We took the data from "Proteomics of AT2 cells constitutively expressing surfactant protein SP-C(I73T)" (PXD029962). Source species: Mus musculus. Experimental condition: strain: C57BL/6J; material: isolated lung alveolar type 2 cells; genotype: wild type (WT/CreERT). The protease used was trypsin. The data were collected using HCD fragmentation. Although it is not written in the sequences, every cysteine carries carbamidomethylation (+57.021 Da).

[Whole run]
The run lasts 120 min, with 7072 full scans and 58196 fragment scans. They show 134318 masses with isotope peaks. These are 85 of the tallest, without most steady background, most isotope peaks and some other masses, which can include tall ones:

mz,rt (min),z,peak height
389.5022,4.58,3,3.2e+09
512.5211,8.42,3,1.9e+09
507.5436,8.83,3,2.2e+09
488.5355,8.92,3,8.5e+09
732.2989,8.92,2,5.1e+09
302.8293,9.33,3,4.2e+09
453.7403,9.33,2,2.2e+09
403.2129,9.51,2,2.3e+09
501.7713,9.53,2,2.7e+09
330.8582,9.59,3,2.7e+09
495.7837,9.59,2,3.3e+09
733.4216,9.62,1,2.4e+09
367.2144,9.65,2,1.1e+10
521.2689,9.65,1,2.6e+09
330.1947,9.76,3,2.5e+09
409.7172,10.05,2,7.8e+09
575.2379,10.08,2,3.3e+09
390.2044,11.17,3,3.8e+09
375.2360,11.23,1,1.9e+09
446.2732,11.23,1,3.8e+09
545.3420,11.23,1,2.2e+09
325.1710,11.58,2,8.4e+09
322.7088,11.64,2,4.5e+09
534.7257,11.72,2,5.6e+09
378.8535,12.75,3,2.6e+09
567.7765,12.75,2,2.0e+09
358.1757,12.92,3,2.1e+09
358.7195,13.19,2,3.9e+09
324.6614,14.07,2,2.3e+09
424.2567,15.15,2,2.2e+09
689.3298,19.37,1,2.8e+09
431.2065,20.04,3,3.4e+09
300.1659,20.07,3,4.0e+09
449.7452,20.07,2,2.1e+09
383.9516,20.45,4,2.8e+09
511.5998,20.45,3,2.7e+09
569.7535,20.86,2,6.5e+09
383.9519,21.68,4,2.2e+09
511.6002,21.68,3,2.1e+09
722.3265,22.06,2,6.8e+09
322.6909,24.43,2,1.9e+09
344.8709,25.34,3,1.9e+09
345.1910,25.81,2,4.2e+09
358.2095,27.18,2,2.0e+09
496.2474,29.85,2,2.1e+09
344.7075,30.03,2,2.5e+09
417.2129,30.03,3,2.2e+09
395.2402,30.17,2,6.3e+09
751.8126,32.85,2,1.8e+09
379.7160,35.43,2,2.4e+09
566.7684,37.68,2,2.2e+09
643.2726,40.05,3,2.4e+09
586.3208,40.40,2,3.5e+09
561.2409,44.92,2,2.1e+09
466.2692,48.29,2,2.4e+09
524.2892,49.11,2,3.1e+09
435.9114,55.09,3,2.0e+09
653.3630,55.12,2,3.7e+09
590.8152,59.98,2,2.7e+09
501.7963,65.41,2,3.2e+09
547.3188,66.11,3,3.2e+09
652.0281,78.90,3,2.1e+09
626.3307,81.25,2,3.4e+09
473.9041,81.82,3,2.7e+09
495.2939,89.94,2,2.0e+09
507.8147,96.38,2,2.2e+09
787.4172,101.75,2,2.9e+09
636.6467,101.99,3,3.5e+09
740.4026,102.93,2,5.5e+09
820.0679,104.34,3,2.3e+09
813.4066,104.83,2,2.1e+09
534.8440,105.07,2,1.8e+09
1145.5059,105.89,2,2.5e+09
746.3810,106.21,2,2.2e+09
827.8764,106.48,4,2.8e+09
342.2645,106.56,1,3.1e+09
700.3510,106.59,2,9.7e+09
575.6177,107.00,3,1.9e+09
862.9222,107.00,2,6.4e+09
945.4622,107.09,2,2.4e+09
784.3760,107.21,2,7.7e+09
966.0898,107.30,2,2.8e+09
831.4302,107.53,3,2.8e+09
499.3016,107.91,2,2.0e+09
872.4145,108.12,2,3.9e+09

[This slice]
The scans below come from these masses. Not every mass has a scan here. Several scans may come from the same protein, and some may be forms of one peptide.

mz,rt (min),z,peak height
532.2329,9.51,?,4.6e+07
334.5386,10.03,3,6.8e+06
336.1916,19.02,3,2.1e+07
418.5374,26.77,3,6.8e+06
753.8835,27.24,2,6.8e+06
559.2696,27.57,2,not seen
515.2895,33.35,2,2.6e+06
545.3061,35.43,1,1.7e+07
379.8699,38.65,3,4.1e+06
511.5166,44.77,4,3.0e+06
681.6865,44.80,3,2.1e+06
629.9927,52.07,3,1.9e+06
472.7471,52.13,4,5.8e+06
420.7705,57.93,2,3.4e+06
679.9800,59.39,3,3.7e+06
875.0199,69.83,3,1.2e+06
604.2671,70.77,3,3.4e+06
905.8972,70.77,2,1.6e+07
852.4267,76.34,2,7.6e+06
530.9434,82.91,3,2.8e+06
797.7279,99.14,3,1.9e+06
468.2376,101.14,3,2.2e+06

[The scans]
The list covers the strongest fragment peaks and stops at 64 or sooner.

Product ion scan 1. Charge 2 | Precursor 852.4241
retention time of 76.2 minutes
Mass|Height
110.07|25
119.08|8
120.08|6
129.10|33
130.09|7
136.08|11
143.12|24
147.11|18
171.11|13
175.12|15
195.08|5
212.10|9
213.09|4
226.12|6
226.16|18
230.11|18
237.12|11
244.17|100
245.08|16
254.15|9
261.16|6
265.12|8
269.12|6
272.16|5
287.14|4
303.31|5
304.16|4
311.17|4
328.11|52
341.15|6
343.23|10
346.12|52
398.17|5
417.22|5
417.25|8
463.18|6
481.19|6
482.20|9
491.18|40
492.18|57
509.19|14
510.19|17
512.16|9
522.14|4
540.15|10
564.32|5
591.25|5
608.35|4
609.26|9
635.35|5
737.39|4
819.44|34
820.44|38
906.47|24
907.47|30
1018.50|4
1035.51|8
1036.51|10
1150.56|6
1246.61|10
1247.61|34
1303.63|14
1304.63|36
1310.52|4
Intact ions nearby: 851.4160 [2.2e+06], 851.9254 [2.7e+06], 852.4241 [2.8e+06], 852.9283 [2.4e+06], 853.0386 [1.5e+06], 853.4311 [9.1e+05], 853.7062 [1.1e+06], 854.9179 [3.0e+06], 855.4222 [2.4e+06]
Likeliest peptide: GITQGPDESPSAFLER (prob. 85%)
Annotated peaks: {"immonium F": 120.08, "a2": 143.12, "b2": 171.11, "y1": 175.12, "a3": 244.17, "b3-H2O": 254.15, "b3": 272.16, "y2-NH3": 287.14, "y2": 304.16, "internal-QGPD": 398.17, "y3": 417.25, "y4": 564.32, "y5": 635.35, "y7": 819.44, "y8": 906.47, "y9": 1035.51, "y9+i": 1036.51}

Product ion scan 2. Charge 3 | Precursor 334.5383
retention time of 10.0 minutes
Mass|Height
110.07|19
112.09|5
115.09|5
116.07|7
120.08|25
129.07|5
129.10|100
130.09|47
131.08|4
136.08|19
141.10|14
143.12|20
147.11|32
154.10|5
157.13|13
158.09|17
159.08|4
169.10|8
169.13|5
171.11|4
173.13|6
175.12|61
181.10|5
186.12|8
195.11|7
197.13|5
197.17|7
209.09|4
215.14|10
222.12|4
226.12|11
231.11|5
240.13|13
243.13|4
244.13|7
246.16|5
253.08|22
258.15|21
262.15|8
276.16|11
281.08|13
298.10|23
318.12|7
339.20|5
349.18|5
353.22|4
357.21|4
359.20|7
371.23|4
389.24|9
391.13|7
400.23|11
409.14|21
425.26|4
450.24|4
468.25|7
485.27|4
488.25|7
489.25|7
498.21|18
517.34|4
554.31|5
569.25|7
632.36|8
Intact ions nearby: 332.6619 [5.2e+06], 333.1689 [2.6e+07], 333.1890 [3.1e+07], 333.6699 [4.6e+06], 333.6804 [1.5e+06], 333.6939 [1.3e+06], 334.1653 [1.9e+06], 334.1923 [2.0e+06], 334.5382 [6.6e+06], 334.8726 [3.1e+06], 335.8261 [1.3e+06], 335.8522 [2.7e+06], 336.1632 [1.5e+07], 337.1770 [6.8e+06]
Likeliest peptide: KLQDKIEK (prob. 99%)
Annotated peaks: {"y1-H2O": 129.10, "y1-NH3": 130.09, "y1": 147.11, "y2-H2O": 258.15, "y2": 276.16, "b3-NH3": 353.22, "internal-DKI": 357.21, "y3-H2O": 371.23, "y3": 389.24, "b4-NH3": 468.25, "b4": 485.27, "y4": 517.34, "y5": 632.36}

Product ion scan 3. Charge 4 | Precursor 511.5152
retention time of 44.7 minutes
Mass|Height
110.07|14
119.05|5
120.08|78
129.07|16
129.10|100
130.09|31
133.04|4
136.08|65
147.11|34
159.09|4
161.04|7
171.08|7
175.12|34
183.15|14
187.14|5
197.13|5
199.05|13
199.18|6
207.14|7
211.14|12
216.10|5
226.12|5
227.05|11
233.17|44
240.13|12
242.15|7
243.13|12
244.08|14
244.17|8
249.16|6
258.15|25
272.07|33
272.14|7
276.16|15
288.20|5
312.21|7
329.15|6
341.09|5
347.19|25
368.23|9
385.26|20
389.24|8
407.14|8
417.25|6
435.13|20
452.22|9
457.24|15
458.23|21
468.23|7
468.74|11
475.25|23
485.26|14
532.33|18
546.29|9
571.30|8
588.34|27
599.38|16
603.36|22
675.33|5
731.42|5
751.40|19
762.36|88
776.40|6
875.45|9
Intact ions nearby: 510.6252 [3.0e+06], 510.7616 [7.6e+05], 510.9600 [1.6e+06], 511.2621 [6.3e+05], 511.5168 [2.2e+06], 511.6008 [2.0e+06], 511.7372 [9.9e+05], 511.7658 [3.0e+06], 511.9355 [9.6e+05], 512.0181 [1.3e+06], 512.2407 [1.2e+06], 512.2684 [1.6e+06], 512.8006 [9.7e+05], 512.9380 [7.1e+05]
Likeliest peptide: GRRDPPAADSTTSQAFPLR (prob. 90%)
Annotated peaks: {"immonium F": 120.08, "y1": 175.12, "internal-PAA": 240.13, "b4^2": 243.13, "y2": 288.20, "y3-NH3": 368.23, "y3": 385.26, "internal-PPAAD": 452.22, "b4-NH3": 468.23, "b9^2": 468.74, "b4": 485.26, "y4": 532.33, "y5": 603.36, "y6": 731.42}

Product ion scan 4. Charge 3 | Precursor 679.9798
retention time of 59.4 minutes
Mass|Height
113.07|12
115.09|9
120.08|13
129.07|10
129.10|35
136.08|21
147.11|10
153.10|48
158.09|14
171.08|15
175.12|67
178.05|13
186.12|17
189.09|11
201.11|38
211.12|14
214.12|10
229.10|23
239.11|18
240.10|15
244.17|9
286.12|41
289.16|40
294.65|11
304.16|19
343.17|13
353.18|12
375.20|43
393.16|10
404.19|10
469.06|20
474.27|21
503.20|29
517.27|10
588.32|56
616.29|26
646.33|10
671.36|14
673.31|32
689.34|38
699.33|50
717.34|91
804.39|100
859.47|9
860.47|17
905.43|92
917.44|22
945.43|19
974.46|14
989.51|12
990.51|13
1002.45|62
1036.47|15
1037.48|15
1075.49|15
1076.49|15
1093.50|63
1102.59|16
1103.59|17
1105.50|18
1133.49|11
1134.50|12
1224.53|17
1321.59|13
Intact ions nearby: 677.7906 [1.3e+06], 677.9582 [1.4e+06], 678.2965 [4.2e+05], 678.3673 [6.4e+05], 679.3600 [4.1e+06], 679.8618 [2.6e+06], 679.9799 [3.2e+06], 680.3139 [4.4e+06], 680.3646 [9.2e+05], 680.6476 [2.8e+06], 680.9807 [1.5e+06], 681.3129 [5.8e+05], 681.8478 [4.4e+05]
Likeliest peptide: ARDCLTPMGMTSENVAER (prob. 99%)
Annotated peaks: {"y1-NH3": 158.09, "internal-TS-H2O": 171.08, "y1": 175.12, "internal-NV-CO": 186.12, "internal-TS": 189.09, "internal-PM-CO": 201.11, "b2-NH3": 211.12, "internal-NV": 214.12, "internal-PM": 229.10, "internal-PMG": 286.12, "y2": 304.16, "b3": 343.17, "y3": 375.20, "y4": 474.27, "b4": 503.20, "y5": 588.32, "b5": 616.29, "a6": 689.34, "b6-H2O": 699.33, "b6": 717.34, "y7": 804.39, "y8": 905.43, "a8": 917.44, "b8": 945.43, "a9": 974.46, "b9": 1002.45, "y9": 1036.47, "y9+i": 1037.48, "y10-H2O": 1075.49, "y10-H2O+i": 1076.49, "y10": 1093.50, "a10": 1105.50, "b10": 1133.49, "b10+i": 1134.50, "y11": 1224.53}
Probable co-eluting peptide: QQLETLQLDGGR, 2+, precursor 679.36. Ions: y3 289.16, y4 404.19, y5 517.27, y8 859.47

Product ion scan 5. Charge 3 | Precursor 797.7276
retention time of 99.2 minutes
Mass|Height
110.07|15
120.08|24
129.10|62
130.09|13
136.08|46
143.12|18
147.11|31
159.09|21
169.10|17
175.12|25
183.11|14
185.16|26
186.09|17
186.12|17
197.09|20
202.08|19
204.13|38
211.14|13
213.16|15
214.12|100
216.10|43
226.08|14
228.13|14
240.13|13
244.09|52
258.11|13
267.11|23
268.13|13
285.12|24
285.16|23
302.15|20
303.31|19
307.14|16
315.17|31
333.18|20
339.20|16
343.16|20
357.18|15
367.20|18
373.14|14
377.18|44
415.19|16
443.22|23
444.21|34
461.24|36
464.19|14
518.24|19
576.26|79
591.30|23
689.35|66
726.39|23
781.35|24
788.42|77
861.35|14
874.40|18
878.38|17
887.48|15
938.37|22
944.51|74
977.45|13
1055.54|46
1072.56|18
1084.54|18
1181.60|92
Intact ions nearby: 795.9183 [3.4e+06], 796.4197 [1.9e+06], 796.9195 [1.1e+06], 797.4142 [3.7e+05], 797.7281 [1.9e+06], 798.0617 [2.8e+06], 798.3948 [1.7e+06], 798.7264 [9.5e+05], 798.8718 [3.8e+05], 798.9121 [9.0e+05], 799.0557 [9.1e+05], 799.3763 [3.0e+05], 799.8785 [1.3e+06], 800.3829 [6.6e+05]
Likeliest peptide: VNYWNSNVNEVQGVVIDQEGK (prob. 99%)
Annotated peaks: {"y1-H2O": 129.10, "y1-NH3": 130.09, "immonium Y": 136.08, "y1": 147.11, "immonium W": 159.09, "internal-VI-CO": 185.16, "internal-QG": 186.09, "a2": 186.12, "b2-NH3": 197.09, "internal-NS": 202.08, "y2": 204.13, "internal-VI": 213.16, "b2": 214.12, "internal-NE-CO": 216.10, "internal-NE-H2O": 226.08, "internal-VQ": 228.13, "internal-NE": 244.09, "internal-QE": 258.11, "internal-VQG": 285.16, "y3-H2O": 315.17, "y3": 333.18, "internal-VNE": 343.16, "internal-EVQ": 357.18, "internal-DQE": 373.14, "b3": 377.18, "internal-NSNV": 415.19, "y4-H2O": 443.22, "y4-NH3": 444.21, "y4": 461.24, "internal-NYW": 464.19, "y5": 576.26, "y6": 689.35, "y7": 788.42, "b7-NH3": 861.35, "b7": 878.38, "y8": 887.48, "y9": 944.51, "b8": 977.45, "y10-NH3": 1055.54, "y10": 1072.56}

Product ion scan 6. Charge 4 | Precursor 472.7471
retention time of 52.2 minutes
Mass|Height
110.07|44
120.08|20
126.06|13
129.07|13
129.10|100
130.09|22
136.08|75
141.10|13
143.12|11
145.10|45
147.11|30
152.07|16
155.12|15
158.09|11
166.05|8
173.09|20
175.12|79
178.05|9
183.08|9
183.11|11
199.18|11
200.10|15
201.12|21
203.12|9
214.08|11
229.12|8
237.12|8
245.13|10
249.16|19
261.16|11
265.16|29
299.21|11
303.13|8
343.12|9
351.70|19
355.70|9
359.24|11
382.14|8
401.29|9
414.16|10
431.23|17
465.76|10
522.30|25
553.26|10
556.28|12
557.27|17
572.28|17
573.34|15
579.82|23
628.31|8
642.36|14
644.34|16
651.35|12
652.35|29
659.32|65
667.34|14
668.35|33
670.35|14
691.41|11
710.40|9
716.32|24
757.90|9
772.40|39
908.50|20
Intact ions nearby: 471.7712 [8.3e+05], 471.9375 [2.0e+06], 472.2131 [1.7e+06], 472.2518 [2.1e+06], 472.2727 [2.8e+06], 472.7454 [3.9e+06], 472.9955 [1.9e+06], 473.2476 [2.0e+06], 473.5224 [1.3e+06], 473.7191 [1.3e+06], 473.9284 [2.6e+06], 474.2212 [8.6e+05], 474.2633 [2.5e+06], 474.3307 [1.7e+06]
Likeliest peptide: AQSSGAVEDILDRENKR (prob. 99%)
Annotated peaks: {"y1-NH3": 158.09, "y1": 175.12, "b2-NH3": 183.08, "b2": 200.10, "y5^2": 351.70, "b5-NH3": 414.16, "y7^2": 465.76, "y8^2": 522.30, "y9^2": 579.82, "y10^2": 644.34, "y13^2": 757.90}

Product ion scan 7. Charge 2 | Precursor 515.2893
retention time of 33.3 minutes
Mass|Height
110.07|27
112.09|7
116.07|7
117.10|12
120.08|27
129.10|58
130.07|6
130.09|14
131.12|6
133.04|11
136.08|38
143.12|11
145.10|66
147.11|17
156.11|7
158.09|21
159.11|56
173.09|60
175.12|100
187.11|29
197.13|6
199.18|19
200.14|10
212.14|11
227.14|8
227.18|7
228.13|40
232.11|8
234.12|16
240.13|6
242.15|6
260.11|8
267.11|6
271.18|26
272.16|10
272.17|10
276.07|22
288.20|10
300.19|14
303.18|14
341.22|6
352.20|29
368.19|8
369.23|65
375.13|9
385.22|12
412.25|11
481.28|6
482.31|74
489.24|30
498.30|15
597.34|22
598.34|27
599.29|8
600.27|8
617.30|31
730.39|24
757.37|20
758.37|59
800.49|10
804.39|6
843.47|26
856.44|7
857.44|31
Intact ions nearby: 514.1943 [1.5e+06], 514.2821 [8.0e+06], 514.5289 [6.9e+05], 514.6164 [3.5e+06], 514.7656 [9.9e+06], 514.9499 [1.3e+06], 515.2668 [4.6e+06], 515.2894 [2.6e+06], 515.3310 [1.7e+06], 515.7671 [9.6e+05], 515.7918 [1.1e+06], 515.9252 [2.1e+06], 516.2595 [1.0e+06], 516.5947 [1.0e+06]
Likeliest peptide: SVLLQGEGAR (prob. 99%)
Annotated peaks: {"immonium R-NH3": 112.09, "y1-NH3": 158.09, "a2": 159.11, "y1": 175.12, "b2": 187.11, "b3": 300.19, "y3": 303.18, "internal-LLQG": 412.25, "y5": 489.24, "y6-H2O": 599.29, "y6-NH3": 600.27, "y6": 617.30, "y7": 730.39, "y8": 843.47}
Probable co-eluting peptide: TAVCDIPPR, 2+, precursor 514.76. Ions: b2 173.09, b3 272.16, y2 272.17, y3 369.23, y4 482.31, y5 597.34, y6 757.37, y7 856.44

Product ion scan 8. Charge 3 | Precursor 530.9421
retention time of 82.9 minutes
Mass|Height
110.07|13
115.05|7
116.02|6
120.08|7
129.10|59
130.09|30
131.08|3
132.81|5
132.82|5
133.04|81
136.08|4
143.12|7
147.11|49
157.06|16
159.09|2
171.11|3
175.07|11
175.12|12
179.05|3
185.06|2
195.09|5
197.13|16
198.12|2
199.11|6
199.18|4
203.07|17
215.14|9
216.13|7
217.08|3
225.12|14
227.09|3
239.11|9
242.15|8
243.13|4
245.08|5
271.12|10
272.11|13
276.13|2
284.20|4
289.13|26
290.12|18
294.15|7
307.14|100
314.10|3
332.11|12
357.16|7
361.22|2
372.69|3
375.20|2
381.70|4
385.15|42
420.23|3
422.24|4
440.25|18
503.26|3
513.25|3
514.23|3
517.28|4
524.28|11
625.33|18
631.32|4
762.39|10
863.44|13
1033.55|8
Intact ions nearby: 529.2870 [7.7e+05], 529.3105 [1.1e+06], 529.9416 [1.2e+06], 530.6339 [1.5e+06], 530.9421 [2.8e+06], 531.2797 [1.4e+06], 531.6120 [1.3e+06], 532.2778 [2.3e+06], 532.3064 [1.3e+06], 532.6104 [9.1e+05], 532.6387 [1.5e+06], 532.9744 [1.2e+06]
Likeliest peptide: SDELLGLTHTYSVR (prob. 99%)
Annotated peaks: {"immonium H": 110.07, "immonium Y": 136.08, "a2": 175.07, "y1": 175.12, "b2-H2O": 185.06, "b2": 203.07, "b3-H2O": 314.10, "b3": 332.11, "y3": 361.22, "y6-H2O^2": 372.69, "y6^2": 381.70, "y9^2": 517.28, "y4": 524.28, "y5": 625.33, "y6": 762.39, "y7": 863.44, "y9": 1033.55}

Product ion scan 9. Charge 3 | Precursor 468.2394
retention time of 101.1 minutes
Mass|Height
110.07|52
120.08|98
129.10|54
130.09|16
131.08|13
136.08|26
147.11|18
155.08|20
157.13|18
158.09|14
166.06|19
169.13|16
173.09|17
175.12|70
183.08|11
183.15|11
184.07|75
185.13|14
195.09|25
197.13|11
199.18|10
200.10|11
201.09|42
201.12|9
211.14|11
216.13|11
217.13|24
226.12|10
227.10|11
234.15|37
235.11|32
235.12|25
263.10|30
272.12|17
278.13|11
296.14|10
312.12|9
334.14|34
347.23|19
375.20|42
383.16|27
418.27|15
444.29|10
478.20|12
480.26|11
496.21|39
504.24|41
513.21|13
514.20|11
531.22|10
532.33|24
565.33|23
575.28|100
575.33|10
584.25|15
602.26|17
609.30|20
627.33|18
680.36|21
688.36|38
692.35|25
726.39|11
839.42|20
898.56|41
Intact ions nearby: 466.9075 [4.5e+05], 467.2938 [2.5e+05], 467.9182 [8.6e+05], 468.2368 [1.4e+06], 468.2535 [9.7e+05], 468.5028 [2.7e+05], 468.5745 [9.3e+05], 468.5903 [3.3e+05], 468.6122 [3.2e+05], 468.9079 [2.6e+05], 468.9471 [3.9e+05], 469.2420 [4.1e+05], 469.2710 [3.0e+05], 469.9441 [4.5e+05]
Likeliest peptide: QAEAMALLAEAER (prob. 99%)
Annotated peaks: {"y1-NH3": 158.09, "y1": 175.12, "b2-NH3": 183.08, "b2": 200.10, "internal-AEA": 272.12, "b3-NH3": 312.12, "y3": 375.20, "b4-NH3": 383.16, "y4": 504.24, "b5-H2O": 513.21, "b5-NH3": 514.20, "b5": 531.22, "y5": 575.28, "b6-H2O": 584.25, "b6": 602.26, "y6": 688.36}

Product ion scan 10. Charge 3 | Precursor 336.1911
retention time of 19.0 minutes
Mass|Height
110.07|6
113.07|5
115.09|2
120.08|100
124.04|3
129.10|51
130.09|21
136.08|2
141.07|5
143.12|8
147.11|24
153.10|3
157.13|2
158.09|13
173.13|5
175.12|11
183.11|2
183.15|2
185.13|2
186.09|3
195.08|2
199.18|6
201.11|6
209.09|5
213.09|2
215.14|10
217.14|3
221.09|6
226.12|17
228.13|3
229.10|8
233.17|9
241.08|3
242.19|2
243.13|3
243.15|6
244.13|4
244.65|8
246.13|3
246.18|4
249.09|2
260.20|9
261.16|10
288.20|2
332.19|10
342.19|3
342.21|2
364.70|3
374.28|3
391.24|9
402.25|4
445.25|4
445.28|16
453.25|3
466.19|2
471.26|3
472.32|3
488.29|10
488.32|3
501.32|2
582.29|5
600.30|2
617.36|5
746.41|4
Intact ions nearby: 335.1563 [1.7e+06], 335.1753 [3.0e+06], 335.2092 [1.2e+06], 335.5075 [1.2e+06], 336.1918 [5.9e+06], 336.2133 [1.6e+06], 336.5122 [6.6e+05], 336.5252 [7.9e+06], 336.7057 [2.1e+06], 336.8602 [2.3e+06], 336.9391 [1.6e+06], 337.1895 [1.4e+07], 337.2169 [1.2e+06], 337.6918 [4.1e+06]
Likeliest peptide: FLEENKVK (prob. 99%)
Annotated peaks: {"immonium F": 120.08, "y1-H2O": 129.10, "y1-NH3": 130.09, "y1": 147.11, "a2": 233.17, "y2": 246.18, "internal-NKV": 342.21, "y6-H2O^2": 364.70, "y3": 374.28, "internal-ENKV": 471.26, "y4": 488.32, "y5": 617.36, "y6": 746.41}

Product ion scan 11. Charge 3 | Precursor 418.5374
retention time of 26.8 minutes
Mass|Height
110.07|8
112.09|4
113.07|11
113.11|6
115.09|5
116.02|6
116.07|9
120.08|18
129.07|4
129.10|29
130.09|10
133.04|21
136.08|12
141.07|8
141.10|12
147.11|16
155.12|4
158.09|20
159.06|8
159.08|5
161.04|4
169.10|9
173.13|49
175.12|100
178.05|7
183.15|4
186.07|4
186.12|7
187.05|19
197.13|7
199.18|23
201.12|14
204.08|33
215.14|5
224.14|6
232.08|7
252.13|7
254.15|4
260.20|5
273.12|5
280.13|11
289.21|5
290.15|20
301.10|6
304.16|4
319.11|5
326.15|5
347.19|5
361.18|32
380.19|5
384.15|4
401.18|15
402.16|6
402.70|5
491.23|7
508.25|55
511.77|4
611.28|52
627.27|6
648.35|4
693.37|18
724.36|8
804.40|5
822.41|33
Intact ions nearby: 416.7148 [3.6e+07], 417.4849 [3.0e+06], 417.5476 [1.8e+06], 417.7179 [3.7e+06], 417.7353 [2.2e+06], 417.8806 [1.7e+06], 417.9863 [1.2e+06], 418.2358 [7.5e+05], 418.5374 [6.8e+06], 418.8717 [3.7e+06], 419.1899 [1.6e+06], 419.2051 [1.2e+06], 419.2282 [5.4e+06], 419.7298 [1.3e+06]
Likeliest peptide: SLCAEGAYQVR (prob. 90%)
Annotated peaks: {"immonium R-NH3": 112.09, "immonium C(cam)": 133.04, "immonium Y": 136.08, "y1-NH3": 158.09, "a2": 173.13, "y1": 175.12, "b2": 201.12, "y6^2": 347.19, "y7-H2O^2": 402.70, "y6": 693.37, "y7-H2O": 804.40, "y7": 822.41}

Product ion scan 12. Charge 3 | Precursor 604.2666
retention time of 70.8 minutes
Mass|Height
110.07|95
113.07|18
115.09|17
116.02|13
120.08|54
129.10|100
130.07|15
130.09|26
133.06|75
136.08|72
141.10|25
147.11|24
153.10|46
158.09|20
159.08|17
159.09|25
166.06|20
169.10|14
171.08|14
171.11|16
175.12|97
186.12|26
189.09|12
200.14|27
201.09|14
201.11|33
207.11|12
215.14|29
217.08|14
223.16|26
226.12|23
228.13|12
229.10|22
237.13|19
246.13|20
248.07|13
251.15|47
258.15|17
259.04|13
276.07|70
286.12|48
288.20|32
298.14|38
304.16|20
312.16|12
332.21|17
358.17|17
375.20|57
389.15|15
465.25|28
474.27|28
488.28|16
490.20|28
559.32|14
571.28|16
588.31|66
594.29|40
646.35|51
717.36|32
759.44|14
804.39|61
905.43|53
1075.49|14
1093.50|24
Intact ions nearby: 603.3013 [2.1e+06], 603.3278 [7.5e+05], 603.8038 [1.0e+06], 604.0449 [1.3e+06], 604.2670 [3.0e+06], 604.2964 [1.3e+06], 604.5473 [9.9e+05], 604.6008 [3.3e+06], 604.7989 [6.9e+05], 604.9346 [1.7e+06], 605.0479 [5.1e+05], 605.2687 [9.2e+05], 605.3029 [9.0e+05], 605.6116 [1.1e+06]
Relative to scan 4, this peptide measures about 227.14 Da lighter. Shared peaks include scan 4's y1, y2, y3, y4, y5, y7, y8 and y10. Moved by the same mass: scan 4's b4 to 276.07 (b2 here), b5 to 389.15 (b3 here), b6 to 490.20 (b4 here).
Likeliest peptide: DCLTPMGMTSENVAER (prob. 99%)
Annotated peaks: {"y1-NH3": 158.09, "y1": 175.12, "a2": 248.07, "b2": 276.07, "internal-PMG": 286.12, "y2": 304.16, "y3-NH3": 358.17, "y3": 375.20, "b3": 389.15, "y4": 474.27, "b4": 490.20, "y5-NH3": 571.28, "y5": 588.31, "y6": 717.36, "y7": 804.39, "y8": 905.43, "y10-H2O": 1075.49, "y10": 1093.50}

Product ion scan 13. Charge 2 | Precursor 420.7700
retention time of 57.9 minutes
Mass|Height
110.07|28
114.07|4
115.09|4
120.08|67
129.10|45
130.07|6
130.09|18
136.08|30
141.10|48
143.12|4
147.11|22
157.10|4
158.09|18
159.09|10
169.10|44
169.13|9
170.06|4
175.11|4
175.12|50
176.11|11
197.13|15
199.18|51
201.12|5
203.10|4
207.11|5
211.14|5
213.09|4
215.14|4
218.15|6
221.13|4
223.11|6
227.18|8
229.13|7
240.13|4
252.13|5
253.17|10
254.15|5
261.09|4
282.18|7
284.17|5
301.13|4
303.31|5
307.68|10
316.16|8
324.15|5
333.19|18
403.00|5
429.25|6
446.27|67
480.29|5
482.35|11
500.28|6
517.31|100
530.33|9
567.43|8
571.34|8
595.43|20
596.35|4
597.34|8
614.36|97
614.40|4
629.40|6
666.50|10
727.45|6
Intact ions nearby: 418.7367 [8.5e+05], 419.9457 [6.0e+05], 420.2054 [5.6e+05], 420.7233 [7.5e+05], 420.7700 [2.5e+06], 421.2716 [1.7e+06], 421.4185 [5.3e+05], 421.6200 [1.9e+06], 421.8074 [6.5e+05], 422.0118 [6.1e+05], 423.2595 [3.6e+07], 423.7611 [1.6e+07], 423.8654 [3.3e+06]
Likeliest peptide: LLPALSAR (prob. 99%)
Annotated peaks: {"internal-PA-CO": 141.10, "y1-NH3": 158.09, "internal-PA": 169.10, "y1": 175.12, "a2": 199.18, "internal-LS": 201.12, "internal-LP": 211.14, "b2": 227.18, "y2-NH3": 229.13, "internal-LPA": 282.18, "y6^2": 307.68, "y3-NH3": 316.16, "y3": 333.19, "y4-NH3": 429.25, "y4": 446.27, "y5-NH3": 500.28, "y5": 517.31, "y6-H2O": 596.35, "y6-NH3": 597.34, "y6": 614.36, "y7": 727.45}

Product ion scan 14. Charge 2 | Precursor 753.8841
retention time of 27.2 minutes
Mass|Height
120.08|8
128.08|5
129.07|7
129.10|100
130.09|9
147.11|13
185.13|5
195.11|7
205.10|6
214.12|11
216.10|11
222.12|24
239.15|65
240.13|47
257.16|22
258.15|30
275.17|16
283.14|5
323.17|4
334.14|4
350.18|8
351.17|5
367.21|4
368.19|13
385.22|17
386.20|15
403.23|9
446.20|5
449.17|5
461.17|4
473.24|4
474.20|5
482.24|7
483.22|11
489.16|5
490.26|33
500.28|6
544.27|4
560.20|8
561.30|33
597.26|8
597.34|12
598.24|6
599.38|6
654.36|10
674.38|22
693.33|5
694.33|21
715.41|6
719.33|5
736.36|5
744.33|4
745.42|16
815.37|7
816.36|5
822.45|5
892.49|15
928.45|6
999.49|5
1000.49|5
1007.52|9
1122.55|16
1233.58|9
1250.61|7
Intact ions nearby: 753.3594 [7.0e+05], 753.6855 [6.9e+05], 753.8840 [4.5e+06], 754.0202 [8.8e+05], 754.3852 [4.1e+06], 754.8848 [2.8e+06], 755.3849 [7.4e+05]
Likeliest peptide: QKQDDFALASQQK (prob. 99%)
Annotated peaks: {"immonium F": 120.08, "y1-H2O": 129.10, "y1-NH3": 130.09, "y1": 147.11, "internal-AL": 185.13, "internal-SQ": 216.10, "b2-H2O": 239.15, "b2-NH3": 240.13, "b2": 257.16, "y2-NH3": 258.15, "y2": 275.17, "internal-DFA": 334.14, "b3-H2O": 367.21, "b3-NH3": 368.19, "b3": 385.22, "y3-NH3": 386.20, "y3": 403.23, "internal-DDFA": 449.17, "y4-NH3": 473.24, "b4-H2O": 482.24, "b4-NH3": 483.22, "y4": 490.26, "y5-NH3": 544.27, "y5": 561.30, "b5-H2O": 597.26, "b5-NH3": 598.24, "y6": 674.38, "b6-H2O": 744.33, "y7": 745.42, "b7-H2O": 815.37, "b7-NH3": 816.36, "y8": 892.49, "b8-H2O": 928.45, "b9-H2O": 999.49, "b9-H2O+i": 1000.49, "y9": 1007.52, "y10": 1122.55, "y11-NH3": 1233.58, "y11": 1250.61}

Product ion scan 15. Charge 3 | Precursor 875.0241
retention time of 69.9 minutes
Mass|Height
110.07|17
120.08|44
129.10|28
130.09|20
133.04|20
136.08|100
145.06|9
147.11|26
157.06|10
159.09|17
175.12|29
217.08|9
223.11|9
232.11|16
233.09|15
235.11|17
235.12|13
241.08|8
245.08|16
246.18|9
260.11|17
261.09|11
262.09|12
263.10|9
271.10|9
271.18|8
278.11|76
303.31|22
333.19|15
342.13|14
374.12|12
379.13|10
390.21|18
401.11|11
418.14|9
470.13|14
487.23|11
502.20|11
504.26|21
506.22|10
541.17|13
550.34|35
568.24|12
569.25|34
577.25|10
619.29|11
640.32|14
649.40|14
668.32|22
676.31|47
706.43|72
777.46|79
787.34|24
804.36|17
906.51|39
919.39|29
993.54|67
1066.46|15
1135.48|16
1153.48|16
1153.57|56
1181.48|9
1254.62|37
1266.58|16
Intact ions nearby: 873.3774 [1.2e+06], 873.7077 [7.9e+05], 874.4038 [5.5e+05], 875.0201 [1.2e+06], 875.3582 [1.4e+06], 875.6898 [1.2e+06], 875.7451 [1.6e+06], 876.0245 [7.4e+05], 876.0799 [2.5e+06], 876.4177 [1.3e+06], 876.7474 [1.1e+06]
Likeliest peptide: YNLDEETSSGGSSDDFDQGDNGWK (prob. 90%)
Annotated peaks: {"immonium F": 120.08, "y1-H2O": 129.10, "y1-NH3": 130.09, "immonium Y": 136.08, "y1": 147.11, "immonium W": 159.09, "b2-H2O": 260.11, "b2-NH3": 261.09, "b2": 278.11, "y2": 333.19, "internal-DEE": 374.12, "y3": 390.21, "y4-NH3": 487.23, "y4": 504.26, "b4": 506.22, "y5": 619.29, "y6": 676.31, "y7-NH3": 787.34, "y7": 804.36, "y8": 919.39, "y9": 1066.46, "y10": 1181.48}

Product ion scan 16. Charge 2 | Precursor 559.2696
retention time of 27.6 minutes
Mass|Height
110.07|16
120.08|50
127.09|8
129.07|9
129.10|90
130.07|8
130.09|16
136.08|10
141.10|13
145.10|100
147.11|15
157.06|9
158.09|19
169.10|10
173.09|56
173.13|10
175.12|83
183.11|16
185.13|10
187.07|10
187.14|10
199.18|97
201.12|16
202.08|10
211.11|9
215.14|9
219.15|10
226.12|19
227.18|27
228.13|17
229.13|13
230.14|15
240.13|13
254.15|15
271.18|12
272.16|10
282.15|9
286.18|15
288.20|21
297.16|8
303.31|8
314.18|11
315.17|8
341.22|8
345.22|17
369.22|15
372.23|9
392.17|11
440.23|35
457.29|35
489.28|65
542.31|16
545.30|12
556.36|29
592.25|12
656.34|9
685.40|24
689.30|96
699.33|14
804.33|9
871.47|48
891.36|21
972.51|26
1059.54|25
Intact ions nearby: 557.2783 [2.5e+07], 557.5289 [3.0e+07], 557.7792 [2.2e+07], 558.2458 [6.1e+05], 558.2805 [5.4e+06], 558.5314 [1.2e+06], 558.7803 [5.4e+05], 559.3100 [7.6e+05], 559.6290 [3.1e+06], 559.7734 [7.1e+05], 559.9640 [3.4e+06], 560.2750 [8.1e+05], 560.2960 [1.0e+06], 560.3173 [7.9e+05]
Likeliest peptide: LLSDPAEGCR (prob. 99%)
Annotated peaks: {"y1-NH3": 158.09, "y1": 175.12, "a2": 199.18, "b2": 227.18, "y3": 392.17, "y5": 592.25, "y6": 689.30, "y7": 804.33, "y8": 891.36}

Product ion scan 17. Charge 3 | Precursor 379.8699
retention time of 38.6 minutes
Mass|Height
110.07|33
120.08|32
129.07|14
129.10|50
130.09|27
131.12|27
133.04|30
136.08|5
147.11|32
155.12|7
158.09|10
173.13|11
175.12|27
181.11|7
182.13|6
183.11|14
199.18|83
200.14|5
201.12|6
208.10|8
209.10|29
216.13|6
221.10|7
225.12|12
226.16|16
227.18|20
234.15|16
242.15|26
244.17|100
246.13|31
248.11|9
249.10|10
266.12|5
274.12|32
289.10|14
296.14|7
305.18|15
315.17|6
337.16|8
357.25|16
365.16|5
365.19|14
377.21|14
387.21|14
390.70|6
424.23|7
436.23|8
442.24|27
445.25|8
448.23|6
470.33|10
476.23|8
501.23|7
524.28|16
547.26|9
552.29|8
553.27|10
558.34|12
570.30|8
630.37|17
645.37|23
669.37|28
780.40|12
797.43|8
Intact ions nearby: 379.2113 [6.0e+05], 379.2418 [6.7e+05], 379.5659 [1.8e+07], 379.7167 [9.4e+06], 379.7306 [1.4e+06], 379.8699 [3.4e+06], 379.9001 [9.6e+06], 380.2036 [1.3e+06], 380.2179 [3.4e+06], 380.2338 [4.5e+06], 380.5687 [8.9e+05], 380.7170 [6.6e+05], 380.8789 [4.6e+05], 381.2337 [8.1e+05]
Likeliest peptide: KGEDALFTTR (prob. 90%)
Annotated peaks: {"immonium F": 120.08, "y1-NH3": 158.09, "y1": 175.12, "b3": 315.17, "y3": 377.21, "b5": 501.23, "y4": 524.28}
Probable co-eluting peptide: GACLLPK, 2+, precursor 379.72. Ions: b2 129.07, y1 147.11, y2 244.17, b3 289.10, y3 357.25, y4 470.33, y5 630.37

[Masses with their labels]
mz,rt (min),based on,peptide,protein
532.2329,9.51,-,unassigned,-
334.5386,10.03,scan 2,KLQDKIEK,Pacsin2
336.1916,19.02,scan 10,FLEENKVK,Arfip1
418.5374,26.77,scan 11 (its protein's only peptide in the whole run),SLCAEGAYQVR,Capn15 (rests on one peptide)
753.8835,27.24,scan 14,QKQDDFALASQQK,Acaa1a
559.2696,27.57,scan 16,LLSDPAEGCR,Dnaaf5
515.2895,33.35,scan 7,SVLLQGEGAR,Ints1
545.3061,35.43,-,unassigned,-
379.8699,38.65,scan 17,KGEDALFTTR,Sec62
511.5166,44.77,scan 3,GRRDPPAADSTTSQAFPLR,gag-pro-pol
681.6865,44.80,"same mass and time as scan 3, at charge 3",GRRDPPAADSTTSQAFPLR,gag-pro-pol
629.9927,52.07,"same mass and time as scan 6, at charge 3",AQSSGAVEDILDRENKR,Bet1l
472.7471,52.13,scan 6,AQSSGAVEDILDRENKR,Bet1l
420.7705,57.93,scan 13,LLPALSAR,Dnaaf5
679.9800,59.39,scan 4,ARDCLTPMGMTSENVAER,Acaa1a
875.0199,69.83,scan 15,YNLDEETSSGGSSDDFDQGDNGWK,Tm9sf1
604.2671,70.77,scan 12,DCLTPMGMTSENVAER,Acaa1a
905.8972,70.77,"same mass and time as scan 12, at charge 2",DCLTPMGMTSENVAER,Acaa1a
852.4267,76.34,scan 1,GITQGPDESPSAFLER,gag-pro-pol (or a close relative)
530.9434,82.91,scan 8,SDELLGLTHTYSVR,Tm9sf1
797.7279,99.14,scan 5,VNYWNSNVNEVQGVVIDQEGK,Osbpl6
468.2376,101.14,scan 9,QAEAMALLAEAER,Napa

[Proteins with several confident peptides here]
- Scans 1 and 3: 2 peptides of Gag-Pol polyprotein (gag-pro-pol, G4V4Z1). These scans cover residues 198-216 and 354-369 of its 1737 residues. 1 of the peptides could also come from a close relative.
- Scans 4, 12 and 14: 3 peptides of 3-ketoacyl-CoA thiolase A, peroxisomal (Acaa1a, Q921H8). These scans cover residues 174-191 and 197-209 of its 424 residues.
- Scans 8 and 15: 2 peptides of Transmembrane 9 superfamily member 1 (Tm9sf1, Q9DBU0). These scans cover residues 194-207 and 268-291 of its 606 residues.
- Scans 13 and 16: 2 peptides of Dynein axonemal assembly factor 5 (Dnaaf5, B9EJR8). These scans cover residues 82-91 and 115-122 of its 853 residues.